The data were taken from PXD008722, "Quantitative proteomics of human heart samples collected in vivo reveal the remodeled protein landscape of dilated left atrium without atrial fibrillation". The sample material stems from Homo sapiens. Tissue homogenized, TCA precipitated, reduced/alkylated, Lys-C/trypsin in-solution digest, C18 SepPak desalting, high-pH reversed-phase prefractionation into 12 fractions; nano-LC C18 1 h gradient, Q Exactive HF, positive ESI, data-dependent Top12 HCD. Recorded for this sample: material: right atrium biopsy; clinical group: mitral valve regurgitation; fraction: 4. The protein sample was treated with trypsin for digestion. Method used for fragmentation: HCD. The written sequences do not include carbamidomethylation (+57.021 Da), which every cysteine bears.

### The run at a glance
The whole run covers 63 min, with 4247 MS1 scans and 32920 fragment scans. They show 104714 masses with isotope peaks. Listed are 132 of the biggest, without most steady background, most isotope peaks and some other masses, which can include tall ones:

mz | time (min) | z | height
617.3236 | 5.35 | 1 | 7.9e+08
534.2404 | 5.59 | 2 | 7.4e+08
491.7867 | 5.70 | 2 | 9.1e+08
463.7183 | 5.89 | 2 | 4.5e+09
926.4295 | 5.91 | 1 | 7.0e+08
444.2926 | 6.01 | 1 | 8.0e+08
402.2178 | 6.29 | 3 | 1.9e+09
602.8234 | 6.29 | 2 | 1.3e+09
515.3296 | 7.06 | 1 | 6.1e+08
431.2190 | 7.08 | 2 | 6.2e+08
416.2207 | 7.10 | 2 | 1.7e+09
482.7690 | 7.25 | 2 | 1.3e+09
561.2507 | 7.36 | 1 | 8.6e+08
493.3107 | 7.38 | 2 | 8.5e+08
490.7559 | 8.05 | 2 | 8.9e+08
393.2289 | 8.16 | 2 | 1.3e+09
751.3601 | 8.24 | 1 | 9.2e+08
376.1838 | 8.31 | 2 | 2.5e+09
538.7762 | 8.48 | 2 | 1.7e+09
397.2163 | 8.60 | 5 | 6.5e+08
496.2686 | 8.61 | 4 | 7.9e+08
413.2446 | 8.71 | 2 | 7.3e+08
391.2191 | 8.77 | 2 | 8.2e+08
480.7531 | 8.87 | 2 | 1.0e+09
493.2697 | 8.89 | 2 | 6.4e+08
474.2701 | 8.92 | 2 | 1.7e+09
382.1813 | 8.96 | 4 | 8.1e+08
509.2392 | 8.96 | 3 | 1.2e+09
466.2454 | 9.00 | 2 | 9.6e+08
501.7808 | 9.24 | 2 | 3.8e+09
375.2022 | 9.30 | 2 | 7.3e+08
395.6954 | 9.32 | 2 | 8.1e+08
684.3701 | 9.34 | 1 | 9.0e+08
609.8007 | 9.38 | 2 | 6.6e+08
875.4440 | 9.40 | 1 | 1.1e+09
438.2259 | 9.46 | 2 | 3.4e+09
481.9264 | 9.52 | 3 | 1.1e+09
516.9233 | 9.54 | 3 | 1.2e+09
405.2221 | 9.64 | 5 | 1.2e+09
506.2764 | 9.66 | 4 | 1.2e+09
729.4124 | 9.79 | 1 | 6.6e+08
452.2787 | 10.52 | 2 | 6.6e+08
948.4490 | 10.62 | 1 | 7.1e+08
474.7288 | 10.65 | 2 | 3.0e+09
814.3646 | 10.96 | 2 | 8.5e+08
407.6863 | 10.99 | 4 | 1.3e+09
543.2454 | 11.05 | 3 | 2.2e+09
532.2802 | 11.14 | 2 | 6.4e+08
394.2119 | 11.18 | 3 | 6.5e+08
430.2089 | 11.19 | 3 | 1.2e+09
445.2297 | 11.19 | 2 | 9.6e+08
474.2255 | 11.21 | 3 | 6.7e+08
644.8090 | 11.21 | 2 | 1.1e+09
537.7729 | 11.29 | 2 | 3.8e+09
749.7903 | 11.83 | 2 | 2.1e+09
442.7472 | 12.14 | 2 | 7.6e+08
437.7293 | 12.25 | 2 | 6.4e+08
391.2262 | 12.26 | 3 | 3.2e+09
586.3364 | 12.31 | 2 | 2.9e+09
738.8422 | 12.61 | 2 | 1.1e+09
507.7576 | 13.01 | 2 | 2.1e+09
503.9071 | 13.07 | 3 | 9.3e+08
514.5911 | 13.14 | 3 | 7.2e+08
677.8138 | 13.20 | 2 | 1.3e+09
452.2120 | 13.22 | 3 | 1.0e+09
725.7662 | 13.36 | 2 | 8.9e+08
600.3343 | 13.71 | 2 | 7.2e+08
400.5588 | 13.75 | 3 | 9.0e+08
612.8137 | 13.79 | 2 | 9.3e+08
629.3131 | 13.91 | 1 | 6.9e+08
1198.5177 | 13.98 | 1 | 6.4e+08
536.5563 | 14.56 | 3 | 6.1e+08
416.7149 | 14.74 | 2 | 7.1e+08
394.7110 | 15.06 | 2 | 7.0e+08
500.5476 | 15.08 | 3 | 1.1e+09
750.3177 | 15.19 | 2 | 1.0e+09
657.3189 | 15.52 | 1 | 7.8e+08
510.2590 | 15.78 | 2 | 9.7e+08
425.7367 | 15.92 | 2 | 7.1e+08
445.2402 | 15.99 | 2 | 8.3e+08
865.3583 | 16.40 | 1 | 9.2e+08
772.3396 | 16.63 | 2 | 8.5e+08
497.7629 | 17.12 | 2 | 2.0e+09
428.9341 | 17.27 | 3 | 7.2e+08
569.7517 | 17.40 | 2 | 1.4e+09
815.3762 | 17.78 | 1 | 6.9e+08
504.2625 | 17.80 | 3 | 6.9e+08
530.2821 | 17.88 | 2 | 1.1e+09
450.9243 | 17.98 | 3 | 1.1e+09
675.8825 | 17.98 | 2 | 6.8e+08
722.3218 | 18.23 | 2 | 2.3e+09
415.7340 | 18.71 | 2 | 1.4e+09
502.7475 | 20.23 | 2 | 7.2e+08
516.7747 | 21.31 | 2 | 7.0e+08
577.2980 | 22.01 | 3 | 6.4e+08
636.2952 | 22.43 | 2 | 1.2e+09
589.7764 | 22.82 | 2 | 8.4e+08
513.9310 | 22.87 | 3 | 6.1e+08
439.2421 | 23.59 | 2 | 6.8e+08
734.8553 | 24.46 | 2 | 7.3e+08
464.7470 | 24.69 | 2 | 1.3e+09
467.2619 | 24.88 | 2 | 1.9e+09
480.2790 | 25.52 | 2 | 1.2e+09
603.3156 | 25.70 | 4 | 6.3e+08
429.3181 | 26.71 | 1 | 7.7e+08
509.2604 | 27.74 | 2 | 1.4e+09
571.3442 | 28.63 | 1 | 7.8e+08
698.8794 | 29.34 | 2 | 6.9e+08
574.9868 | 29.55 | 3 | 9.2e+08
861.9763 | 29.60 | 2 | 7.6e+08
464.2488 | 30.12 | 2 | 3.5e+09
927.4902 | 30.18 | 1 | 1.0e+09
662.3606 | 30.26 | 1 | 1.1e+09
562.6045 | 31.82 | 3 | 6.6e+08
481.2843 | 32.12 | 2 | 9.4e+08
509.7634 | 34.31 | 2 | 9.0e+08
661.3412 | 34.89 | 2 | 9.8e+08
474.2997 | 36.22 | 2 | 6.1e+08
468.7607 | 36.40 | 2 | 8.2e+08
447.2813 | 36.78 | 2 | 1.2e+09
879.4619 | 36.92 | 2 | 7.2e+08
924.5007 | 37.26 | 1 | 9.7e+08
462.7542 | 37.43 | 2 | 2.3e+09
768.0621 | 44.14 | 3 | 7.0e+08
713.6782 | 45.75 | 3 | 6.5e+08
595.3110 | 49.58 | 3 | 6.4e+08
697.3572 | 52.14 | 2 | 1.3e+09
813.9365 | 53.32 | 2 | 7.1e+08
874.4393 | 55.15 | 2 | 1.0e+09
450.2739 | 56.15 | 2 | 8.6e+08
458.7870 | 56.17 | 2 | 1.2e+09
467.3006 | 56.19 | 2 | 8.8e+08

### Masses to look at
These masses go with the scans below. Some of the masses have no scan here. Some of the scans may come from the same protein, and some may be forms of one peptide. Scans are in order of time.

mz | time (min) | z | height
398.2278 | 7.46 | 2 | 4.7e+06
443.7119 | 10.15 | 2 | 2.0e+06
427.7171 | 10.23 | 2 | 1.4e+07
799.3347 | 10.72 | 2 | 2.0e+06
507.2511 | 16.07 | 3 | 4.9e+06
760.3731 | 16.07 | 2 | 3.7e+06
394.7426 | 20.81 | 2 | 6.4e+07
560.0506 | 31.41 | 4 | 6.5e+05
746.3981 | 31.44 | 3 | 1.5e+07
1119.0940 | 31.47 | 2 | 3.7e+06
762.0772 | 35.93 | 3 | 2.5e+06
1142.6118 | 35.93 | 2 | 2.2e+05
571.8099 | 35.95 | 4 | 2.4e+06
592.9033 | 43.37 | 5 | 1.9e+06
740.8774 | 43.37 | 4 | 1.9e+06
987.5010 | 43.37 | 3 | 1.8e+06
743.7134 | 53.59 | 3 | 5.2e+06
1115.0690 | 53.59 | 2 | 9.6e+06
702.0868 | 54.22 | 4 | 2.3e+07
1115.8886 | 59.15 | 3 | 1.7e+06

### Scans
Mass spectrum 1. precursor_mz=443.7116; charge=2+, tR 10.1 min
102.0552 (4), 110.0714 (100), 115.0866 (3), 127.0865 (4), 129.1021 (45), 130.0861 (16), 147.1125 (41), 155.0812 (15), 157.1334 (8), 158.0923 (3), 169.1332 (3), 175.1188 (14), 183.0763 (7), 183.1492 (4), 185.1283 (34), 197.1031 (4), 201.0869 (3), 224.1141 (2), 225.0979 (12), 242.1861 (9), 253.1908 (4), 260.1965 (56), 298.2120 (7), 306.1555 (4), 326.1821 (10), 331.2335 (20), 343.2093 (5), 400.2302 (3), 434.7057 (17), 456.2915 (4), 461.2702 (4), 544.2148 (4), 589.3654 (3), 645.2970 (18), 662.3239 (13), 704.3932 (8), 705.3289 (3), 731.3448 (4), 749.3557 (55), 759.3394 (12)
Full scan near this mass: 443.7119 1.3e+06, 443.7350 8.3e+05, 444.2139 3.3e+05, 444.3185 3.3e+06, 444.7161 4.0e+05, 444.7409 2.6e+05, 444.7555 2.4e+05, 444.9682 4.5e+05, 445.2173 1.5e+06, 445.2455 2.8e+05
Candidate sequences: {"HSW(diox)TPAR": "fairly confident, 90%"}
Marked peaks: 110.0714 imm H, 158.0923 y(1)-17, 175.1188 y(1), 197.1031 a(2), 225.0979 b(2), 326.1821 y(3)-17, 343.2093 y(3), 434.7057 parent-18^2, 544.2148 b(4), 645.2970 y(5)-17, 662.3239 y(5), 731.3448 y(6)-18, 749.3557 y(6)

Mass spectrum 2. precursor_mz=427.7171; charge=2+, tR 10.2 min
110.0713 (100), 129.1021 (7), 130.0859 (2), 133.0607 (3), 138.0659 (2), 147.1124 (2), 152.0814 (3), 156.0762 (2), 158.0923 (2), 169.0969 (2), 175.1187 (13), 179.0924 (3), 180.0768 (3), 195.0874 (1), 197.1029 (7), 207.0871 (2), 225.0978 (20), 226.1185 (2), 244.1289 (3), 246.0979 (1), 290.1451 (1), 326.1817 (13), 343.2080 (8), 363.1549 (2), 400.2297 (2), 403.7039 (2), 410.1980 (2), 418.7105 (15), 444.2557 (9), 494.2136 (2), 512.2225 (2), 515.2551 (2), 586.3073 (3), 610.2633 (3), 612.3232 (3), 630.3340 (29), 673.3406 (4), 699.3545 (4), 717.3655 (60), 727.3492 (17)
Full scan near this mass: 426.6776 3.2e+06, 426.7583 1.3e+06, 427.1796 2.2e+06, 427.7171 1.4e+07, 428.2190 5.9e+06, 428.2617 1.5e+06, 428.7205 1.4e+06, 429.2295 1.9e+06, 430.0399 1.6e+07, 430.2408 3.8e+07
Against scan 1, this peptide measures about 31.99 Da lighter. Recurring here: that scan's b(2), y(1) and y(3). Moved by the same mass: scan 1's b(4) to 512.2225, y(5) to 630.3340, y(6) to 717.3655.
Candidate sequences: {"HSWTPAR": "confident, 99%"}
Marked peaks: 110.0713 imm H, 158.0923 y(1)-17, 169.0969 PA internal, 175.1187 y(1), 197.1029 a(2), 207.0871 b(2)-18, 225.0978 b(2), 326.1817 y(3)-17, 343.2080 y(3), 418.7105 parent-18^2, 444.2557 y(4), 494.2136 b(4)-18, 512.2225 b(4), 612.3232 y(5)-18, 630.3340 y(5), 699.3545 y(6)-18, 717.3655 y(6)

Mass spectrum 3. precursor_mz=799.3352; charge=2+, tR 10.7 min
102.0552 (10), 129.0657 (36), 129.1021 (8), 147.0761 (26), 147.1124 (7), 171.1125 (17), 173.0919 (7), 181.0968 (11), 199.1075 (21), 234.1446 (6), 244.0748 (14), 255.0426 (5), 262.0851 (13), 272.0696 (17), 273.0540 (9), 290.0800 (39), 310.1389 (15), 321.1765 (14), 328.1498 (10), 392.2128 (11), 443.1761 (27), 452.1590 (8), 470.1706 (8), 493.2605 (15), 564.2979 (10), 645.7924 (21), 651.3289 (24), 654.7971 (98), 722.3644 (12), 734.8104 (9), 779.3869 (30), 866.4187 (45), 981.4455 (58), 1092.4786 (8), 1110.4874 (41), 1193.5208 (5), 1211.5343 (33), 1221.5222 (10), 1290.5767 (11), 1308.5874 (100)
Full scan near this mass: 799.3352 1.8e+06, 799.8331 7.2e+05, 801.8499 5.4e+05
Candidate sequences: {"ECPTEDSGASATASSK": "confident, 99%"}
Marked peaks: 102.0552 a(1), 129.0657 GA internal, 129.1021 y(1)-18, 147.1124 y(1), 171.1125 PT-28 internal, 173.0919 AT internal, 181.0968 PT-18 internal, 199.1075 PT internal, 234.1446 y(2), 262.0851 a(2), 272.0696 b(2)-18, 290.0800 b(2), 310.1389 PTE-18 internal, 321.1765 y(3), 328.1498 PTE internal, 392.2128 y(4), 443.1761 PTED internal, 470.1706 b(4)-18, 493.2605 y(5), 564.2979 y(6), 645.7924 y(14)-18^2, 651.3289 y(7), 654.7971 y(14)^2, 722.3644 y(8), 734.8104 y(15)^2, 779.3869 y(9), 866.4187 y(10), 981.4455 y(11), 1092.4786 y(12)-18, 1110.4874 y(12), 1193.5208 y(13)-18, 1211.5343 y(13), 1290.5767 y(14)-18, 1308.5874 y(14)

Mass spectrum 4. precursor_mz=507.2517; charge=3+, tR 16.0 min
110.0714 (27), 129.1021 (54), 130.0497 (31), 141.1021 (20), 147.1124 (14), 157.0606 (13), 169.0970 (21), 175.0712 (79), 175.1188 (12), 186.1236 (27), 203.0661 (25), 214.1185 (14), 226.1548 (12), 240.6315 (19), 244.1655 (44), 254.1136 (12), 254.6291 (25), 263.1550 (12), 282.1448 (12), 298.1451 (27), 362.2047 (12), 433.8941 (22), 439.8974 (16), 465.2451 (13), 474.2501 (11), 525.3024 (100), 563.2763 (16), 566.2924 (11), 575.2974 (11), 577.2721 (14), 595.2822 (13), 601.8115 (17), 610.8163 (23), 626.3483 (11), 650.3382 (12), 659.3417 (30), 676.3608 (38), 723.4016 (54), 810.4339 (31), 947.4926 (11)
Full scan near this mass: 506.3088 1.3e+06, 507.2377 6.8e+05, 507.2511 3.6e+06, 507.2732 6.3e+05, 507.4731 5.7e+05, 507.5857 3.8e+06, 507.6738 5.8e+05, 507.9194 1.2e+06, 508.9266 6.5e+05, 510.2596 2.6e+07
Candidate sequences: {"DSPATTHSPTPPSPK": "confident, 99%"}
Marked peaks: 110.0714 imm H, 129.1021 y(1)-18, 141.1021 PA-28 internal, 147.1124 y(1), 169.0970 PA internal, 175.0712 a(2), 203.0661 b(2), 226.1548 y(2)-18, 244.1655 y(2), 263.1550 y(5)^2, 282.1448 PPS internal, 362.2047 y(7)^2, 439.8974 y(13)^3, 465.2451 y(9)-18^2, 474.2501 y(9)^2, 525.3024 y(5), 566.2924 y(11)-18^2, 575.2974 y(11)^2, 595.2822 b(12)^2, 601.8115 y(12)-18^2, 610.8163 y(12)^2, 626.3483 y(6), 650.3382 y(13)-18^2, 659.3417 y(13)^2, 723.4016 y(7), 810.4339 y(8), 947.4926 y(9)

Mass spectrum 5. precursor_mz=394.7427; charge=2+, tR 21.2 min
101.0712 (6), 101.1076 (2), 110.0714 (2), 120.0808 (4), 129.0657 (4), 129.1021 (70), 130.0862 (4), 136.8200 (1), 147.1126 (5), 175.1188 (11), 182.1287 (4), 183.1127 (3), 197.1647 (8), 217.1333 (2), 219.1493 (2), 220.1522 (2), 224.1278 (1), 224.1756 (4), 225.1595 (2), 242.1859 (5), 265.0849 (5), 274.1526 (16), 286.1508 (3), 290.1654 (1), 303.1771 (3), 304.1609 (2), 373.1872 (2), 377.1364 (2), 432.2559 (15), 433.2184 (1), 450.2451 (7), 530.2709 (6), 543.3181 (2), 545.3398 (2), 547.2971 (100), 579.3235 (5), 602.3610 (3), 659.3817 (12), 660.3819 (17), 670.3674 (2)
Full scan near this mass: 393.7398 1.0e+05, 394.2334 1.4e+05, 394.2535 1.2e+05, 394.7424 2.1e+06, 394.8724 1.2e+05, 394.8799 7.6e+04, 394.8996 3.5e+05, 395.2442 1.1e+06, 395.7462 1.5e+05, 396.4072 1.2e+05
Candidate sequences: no confident match

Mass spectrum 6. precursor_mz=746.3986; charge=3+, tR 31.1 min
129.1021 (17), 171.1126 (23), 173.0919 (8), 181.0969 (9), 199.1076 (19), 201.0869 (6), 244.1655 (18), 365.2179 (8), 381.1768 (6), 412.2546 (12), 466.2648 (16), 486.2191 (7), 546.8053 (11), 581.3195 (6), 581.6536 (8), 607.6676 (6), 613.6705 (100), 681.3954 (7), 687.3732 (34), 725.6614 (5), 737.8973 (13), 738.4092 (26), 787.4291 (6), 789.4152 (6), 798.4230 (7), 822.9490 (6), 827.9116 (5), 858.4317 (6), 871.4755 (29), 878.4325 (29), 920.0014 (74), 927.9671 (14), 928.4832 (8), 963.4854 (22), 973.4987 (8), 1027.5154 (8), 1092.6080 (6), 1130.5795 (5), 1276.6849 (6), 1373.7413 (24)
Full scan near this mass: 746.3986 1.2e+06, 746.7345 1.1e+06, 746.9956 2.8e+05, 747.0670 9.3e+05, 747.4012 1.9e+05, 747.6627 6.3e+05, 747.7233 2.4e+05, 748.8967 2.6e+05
Candidate sequences: {"EAPTPPAVTPPSPEKGPATPAPK": "confident, 99%"}
Marked peaks: 129.1021 y(1)-18, 171.1126 AV internal, 173.0919 a(2), 181.0969 PT-18 internal, 199.1076 PT internal, 201.0869 b(2), 244.1655 y(2), 365.2179 PPAV internal, 381.1768 b(4)-18, 412.2546 y(4), 466.2648 PPAVT internal, 546.8053 y(11)^2, 581.3195 y(12)-18^2, 681.3954 y(7), 687.3732 y(14)^2, 737.8973 y(15)^2, 738.4092 y(8), 787.4291 y(16)^2, 822.9490 y(17)^2, 871.4755 y(18)^2, 920.0014 y(19)^2, 1092.6080 y(11), 1276.6849 y(13), 1373.7413 y(14)

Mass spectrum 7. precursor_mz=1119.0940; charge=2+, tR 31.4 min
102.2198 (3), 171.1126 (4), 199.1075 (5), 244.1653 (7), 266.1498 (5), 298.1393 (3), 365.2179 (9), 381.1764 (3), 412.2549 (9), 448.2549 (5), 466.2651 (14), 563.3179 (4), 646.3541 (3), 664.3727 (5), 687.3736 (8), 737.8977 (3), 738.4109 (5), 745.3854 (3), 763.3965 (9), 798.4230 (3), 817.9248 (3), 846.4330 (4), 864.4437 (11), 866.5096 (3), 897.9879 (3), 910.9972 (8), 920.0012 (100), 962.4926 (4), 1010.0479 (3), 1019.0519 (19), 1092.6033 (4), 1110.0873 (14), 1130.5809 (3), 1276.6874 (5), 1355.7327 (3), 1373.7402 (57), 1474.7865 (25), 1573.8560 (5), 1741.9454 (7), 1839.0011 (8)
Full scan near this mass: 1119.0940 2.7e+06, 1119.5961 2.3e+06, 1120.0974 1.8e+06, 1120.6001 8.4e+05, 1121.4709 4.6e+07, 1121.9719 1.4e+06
The same neutral mass as scan 6, at another charge and at about the same time. Recurring here: that scan's y(4), y(8), y(11), y(13), y(14), y(14)^2, y(15)^2 and y(19)^2.
Candidate sequences: {"EAPTPPAVTPPSPEKGPATPAPK": "confident, 99%"}
Marked peaks: 171.1126 AV internal, 199.1075 PT internal, 244.1653 y(2), 266.1498 PPA internal, 298.1393 b(3), 365.2179 PPAV internal, 381.1764 b(4)-18, 412.2549 y(4), 466.2651 PPAVT internal, 563.3179 PTPPAV internal, 687.3736 y(14)^2, 737.8977 y(15)^2, 738.4109 y(8), 745.3854 b(8)-18, 763.3965 b(8), 846.4330 b(9)-18, 864.4437 b(9), 866.5096 y(9), 910.9972 y(19)-18^2, 920.0012 y(19)^2, 1010.0479 y(21)-18^2, 1019.0519 y(21)^2, 1092.6033 y(11), 1110.0873 parent-18^2, 1276.6874 y(13), 1355.7327 y(14)-18, 1373.7402 y(14), 1474.7865 y(15), 1573.8560 y(16), 1741.9454 y(18), 1839.0011 y(19)

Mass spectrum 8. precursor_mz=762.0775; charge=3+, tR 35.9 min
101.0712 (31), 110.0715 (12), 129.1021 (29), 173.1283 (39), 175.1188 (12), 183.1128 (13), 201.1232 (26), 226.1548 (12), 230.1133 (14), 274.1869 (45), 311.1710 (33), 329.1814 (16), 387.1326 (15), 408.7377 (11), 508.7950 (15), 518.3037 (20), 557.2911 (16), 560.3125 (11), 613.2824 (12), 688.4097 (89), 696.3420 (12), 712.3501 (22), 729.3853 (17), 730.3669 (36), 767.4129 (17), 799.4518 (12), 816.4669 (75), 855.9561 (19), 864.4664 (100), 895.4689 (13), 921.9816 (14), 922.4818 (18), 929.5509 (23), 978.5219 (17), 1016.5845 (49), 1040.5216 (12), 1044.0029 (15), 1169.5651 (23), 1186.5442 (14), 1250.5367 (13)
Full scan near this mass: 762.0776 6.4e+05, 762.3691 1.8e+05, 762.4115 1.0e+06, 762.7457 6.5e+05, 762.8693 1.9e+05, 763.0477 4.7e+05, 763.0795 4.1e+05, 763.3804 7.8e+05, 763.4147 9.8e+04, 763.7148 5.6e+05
Candidate sequences: {"VTQLDPKEEEVSLQGINTRK": "confident, 99%"}
Marked peaks: 101.0712 imm Q, 129.1021 y(1)-18, 173.1283 a(2), 183.1128 b(2)-18, 201.1232 b(2), 226.1548 PK internal, 230.1133 TQ internal, 311.1710 b(3)-18, 329.1814 b(3), 408.7377 y(7)^2, 508.7950 y(9)^2, 518.3037 y(4), 557.2911 b(5), 613.2824 PKEEE internal, 688.4097 y(6), 712.3501 PKEEEV internal, 816.4669 y(7), 855.9561 y(15)-17^2, 864.4664 y(15)^2, 921.9816 y(16)^2, 922.4818 y(16)^2 iso1, 929.5509 y(8), 978.5219 y(17)^2, 1016.5845 y(9), 1040.5216 b(9), 1169.5651 b(10)

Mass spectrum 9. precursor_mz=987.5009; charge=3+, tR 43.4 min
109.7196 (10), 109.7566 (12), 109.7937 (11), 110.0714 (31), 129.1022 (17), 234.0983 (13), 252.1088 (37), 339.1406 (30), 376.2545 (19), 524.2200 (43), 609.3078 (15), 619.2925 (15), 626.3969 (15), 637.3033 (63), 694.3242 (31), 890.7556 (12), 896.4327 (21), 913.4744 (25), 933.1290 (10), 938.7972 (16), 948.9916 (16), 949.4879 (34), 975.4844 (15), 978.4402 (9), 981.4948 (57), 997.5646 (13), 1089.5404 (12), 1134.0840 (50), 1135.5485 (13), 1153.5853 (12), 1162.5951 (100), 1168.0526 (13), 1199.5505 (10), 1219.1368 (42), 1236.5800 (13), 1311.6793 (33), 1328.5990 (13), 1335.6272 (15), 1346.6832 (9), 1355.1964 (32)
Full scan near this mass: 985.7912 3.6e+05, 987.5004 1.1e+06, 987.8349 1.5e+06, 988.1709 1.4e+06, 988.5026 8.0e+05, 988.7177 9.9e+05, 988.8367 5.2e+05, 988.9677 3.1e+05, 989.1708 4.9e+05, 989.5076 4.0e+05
Candidate sequences: {"GGHSGQLGPSSVAPSFRPEDELEHLTKK": "fairly confident, 90%"}
Marked peaks: 110.0714 imm H, 129.1022 y(1)-18, 234.0983 b(3)-18, 252.1088 b(3), 339.1406 b(4), 376.2545 y(3), 524.2200 b(6), 609.3078 a(7), 619.2925 b(7)-18, 626.3969 y(5), 637.3033 b(7), 694.3242 b(8), 913.4744 y(15)^2, 948.9916 y(16)^2, 949.4879 y(26)^3, 981.4948 parent-18^3, 997.5646 y(8), 1134.0840 y(20)^2, 1135.5485 b(13), 1153.5853 y(21)-18^2, 1162.5951 y(21)^2, 1168.0526 b(23)^2, 1219.1368 y(22)^2, 1236.5800 b(24)^2, 1311.6793 y(24)^2, 1346.6832 y(25)-17^2, 1355.1964 y(25)^2

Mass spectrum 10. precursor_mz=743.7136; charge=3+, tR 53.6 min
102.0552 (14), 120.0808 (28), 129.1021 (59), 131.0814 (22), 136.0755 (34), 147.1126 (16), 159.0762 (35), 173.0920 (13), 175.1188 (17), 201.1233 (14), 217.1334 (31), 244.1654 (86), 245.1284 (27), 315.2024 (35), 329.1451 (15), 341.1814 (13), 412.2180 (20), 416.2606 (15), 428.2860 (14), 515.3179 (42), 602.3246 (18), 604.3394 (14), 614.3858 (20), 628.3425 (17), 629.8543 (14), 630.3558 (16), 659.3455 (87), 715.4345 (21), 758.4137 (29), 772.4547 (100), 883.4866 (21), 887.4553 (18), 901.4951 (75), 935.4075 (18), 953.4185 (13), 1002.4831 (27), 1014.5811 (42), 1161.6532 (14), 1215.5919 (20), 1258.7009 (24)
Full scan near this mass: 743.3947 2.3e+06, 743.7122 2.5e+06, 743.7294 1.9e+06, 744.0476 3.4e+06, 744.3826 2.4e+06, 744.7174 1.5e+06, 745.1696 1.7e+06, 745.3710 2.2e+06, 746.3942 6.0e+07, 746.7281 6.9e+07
Candidate sequences: {"GTSTYTTTASPFLEGTVSLAPK": "confident, 99%"}
Marked peaks: 102.0552 imm E, 120.0808 imm F, 129.1021 y(1)-18, 131.0814 a(2), 136.0755 imm Y, 147.1126 y(1), 159.0762 b(2), 173.0920 TA internal, 201.1233 TV internal, 217.1334 PF-28 internal, 244.1654 y(2), 245.1284 PF internal, 315.2024 y(3), 329.1451 b(4)-18, 428.2860 y(4), 515.3179 y(5), 614.3858 y(6), 629.8543 y(12)^2, 630.3558 y(12)^2 iso1, 715.4345 y(7), 772.4547 y(8), 883.4866 y(9)-18, 901.4951 y(9), 953.4185 b(10)-18, 1014.5811 y(10), 1161.6532 y(11), 1258.7009 y(12)

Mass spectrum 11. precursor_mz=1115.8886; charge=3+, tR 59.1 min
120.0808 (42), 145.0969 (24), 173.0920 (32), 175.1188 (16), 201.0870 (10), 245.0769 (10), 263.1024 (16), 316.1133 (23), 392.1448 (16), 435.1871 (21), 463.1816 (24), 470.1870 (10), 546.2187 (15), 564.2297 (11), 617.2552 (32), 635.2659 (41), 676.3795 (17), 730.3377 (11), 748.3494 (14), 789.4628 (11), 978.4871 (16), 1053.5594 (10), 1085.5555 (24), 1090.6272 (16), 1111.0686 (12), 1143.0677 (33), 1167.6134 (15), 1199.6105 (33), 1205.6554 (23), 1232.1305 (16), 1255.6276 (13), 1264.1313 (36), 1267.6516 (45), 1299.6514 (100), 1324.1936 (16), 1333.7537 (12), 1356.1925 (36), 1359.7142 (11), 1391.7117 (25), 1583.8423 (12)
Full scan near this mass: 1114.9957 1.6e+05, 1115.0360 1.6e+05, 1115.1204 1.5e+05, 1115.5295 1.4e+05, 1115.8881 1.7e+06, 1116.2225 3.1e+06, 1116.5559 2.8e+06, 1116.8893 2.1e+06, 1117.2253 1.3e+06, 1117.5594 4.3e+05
Candidate sequences: {"TAFDEAIAELDTLNEESYKDSTLIM(ox)QLLR": "confident, 99%"}
Marked peaks: 120.0808 imm F, 145.0969 a(2), 173.0920 b(2), 175.1188 y(1), 201.0870 EA internal, 245.0769 DE internal, 263.1024 FD internal, 316.1133 DEA internal, 392.1448 FDE internal, 435.1871 b(4), 463.1816 AFDE internal, 546.2187 b(5)-18, 564.2297 b(5), 617.2552 b(6)-18, 635.2659 b(6), 676.3795 y(5), 730.3377 b(7)-18, 748.3494 b(7), 789.4628 y(6), 978.4871 y(16)^2, 1053.5594 y(18)-64^2, 1085.5555 y(18)^2, 1090.6272 y(9), 1111.0686 y(19)-64^2, 1143.0677 y(19)^2, 1167.6134 y(20)-64^2, 1199.6105 y(20)^2, 1205.6554 y(10), 1232.1305 y(21)-64^2, 1255.6276 y(21)-17^2, 1264.1313 y(21)^2, 1267.6516 y(22)-64^2, 1299.6514 y(22)^2, 1324.1936 y(23)-64^2, 1333.7537 y(11), 1356.1925 y(23)^2, 1359.7142 y(24)-64^2, 1391.7117 y(24)^2, 1583.8423 y(13)

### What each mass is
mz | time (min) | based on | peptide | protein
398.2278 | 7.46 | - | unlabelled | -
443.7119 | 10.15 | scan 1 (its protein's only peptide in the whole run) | HSW(diox)TPAR | IGLV7-43 (or a close relative) (rests on one peptide)
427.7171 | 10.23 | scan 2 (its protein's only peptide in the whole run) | HSWTPAR | IGLV7-43 (or a close relative) (rests on one peptide)
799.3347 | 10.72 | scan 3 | ECPTEDSGASATASSK | NACA
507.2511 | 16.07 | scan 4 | DSPATTHSPTPPSPK | NACA
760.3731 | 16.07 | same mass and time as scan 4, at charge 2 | DSPATTHSPTPPSPK | NACA
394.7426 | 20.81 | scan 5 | unlabelled | -
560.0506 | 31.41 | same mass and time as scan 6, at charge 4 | EAPTPPAVTPPSPEKGPATPAPK | NACA
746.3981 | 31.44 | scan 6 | EAPTPPAVTPPSPEKGPATPAPK | NACA
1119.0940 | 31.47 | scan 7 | EAPTPPAVTPPSPEKGPATPAPK | NACA
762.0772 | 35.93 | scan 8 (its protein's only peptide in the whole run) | VTQLDPKEEEVSLQGINTRK | WASF2 (rests on one peptide)
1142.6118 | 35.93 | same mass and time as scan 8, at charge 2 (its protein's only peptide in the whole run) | VTQLDPKEEEVSLQGINTRK | WASF2 (rests on one peptide)
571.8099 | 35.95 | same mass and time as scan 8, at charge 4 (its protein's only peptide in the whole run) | VTQLDPKEEEVSLQGINTRK | WASF2 (rests on one peptide)
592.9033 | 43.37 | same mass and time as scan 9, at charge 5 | GGHSGQLGPSSVAPSFRPEDELEHLTKK | LPP
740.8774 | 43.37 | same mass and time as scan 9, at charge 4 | GGHSGQLGPSSVAPSFRPEDELEHLTKK | LPP
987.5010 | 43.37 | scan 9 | GGHSGQLGPSSVAPSFRPEDELEHLTKK | LPP
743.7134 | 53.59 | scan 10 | GTSTYTTTASPFLEGTVSLAPK | NACA
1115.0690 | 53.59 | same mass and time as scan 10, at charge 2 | GTSTYTTTASPFLEGTVSLAPK | NACA
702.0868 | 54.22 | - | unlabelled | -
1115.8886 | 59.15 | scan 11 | TAFDEAIAELDTLNEESYKDSTLIM(ox)QLLR | YWHAB

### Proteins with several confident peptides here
- Scans 3, 4, 6, 7 and 10: 4 peptides of Nascent polypeptide-associated complex subunit alpha, muscle-specific form (NACA, E9PAV3). These scans cover residues 665-686, 769-784, 848-862 and 1612-1634 of its 2078 residues.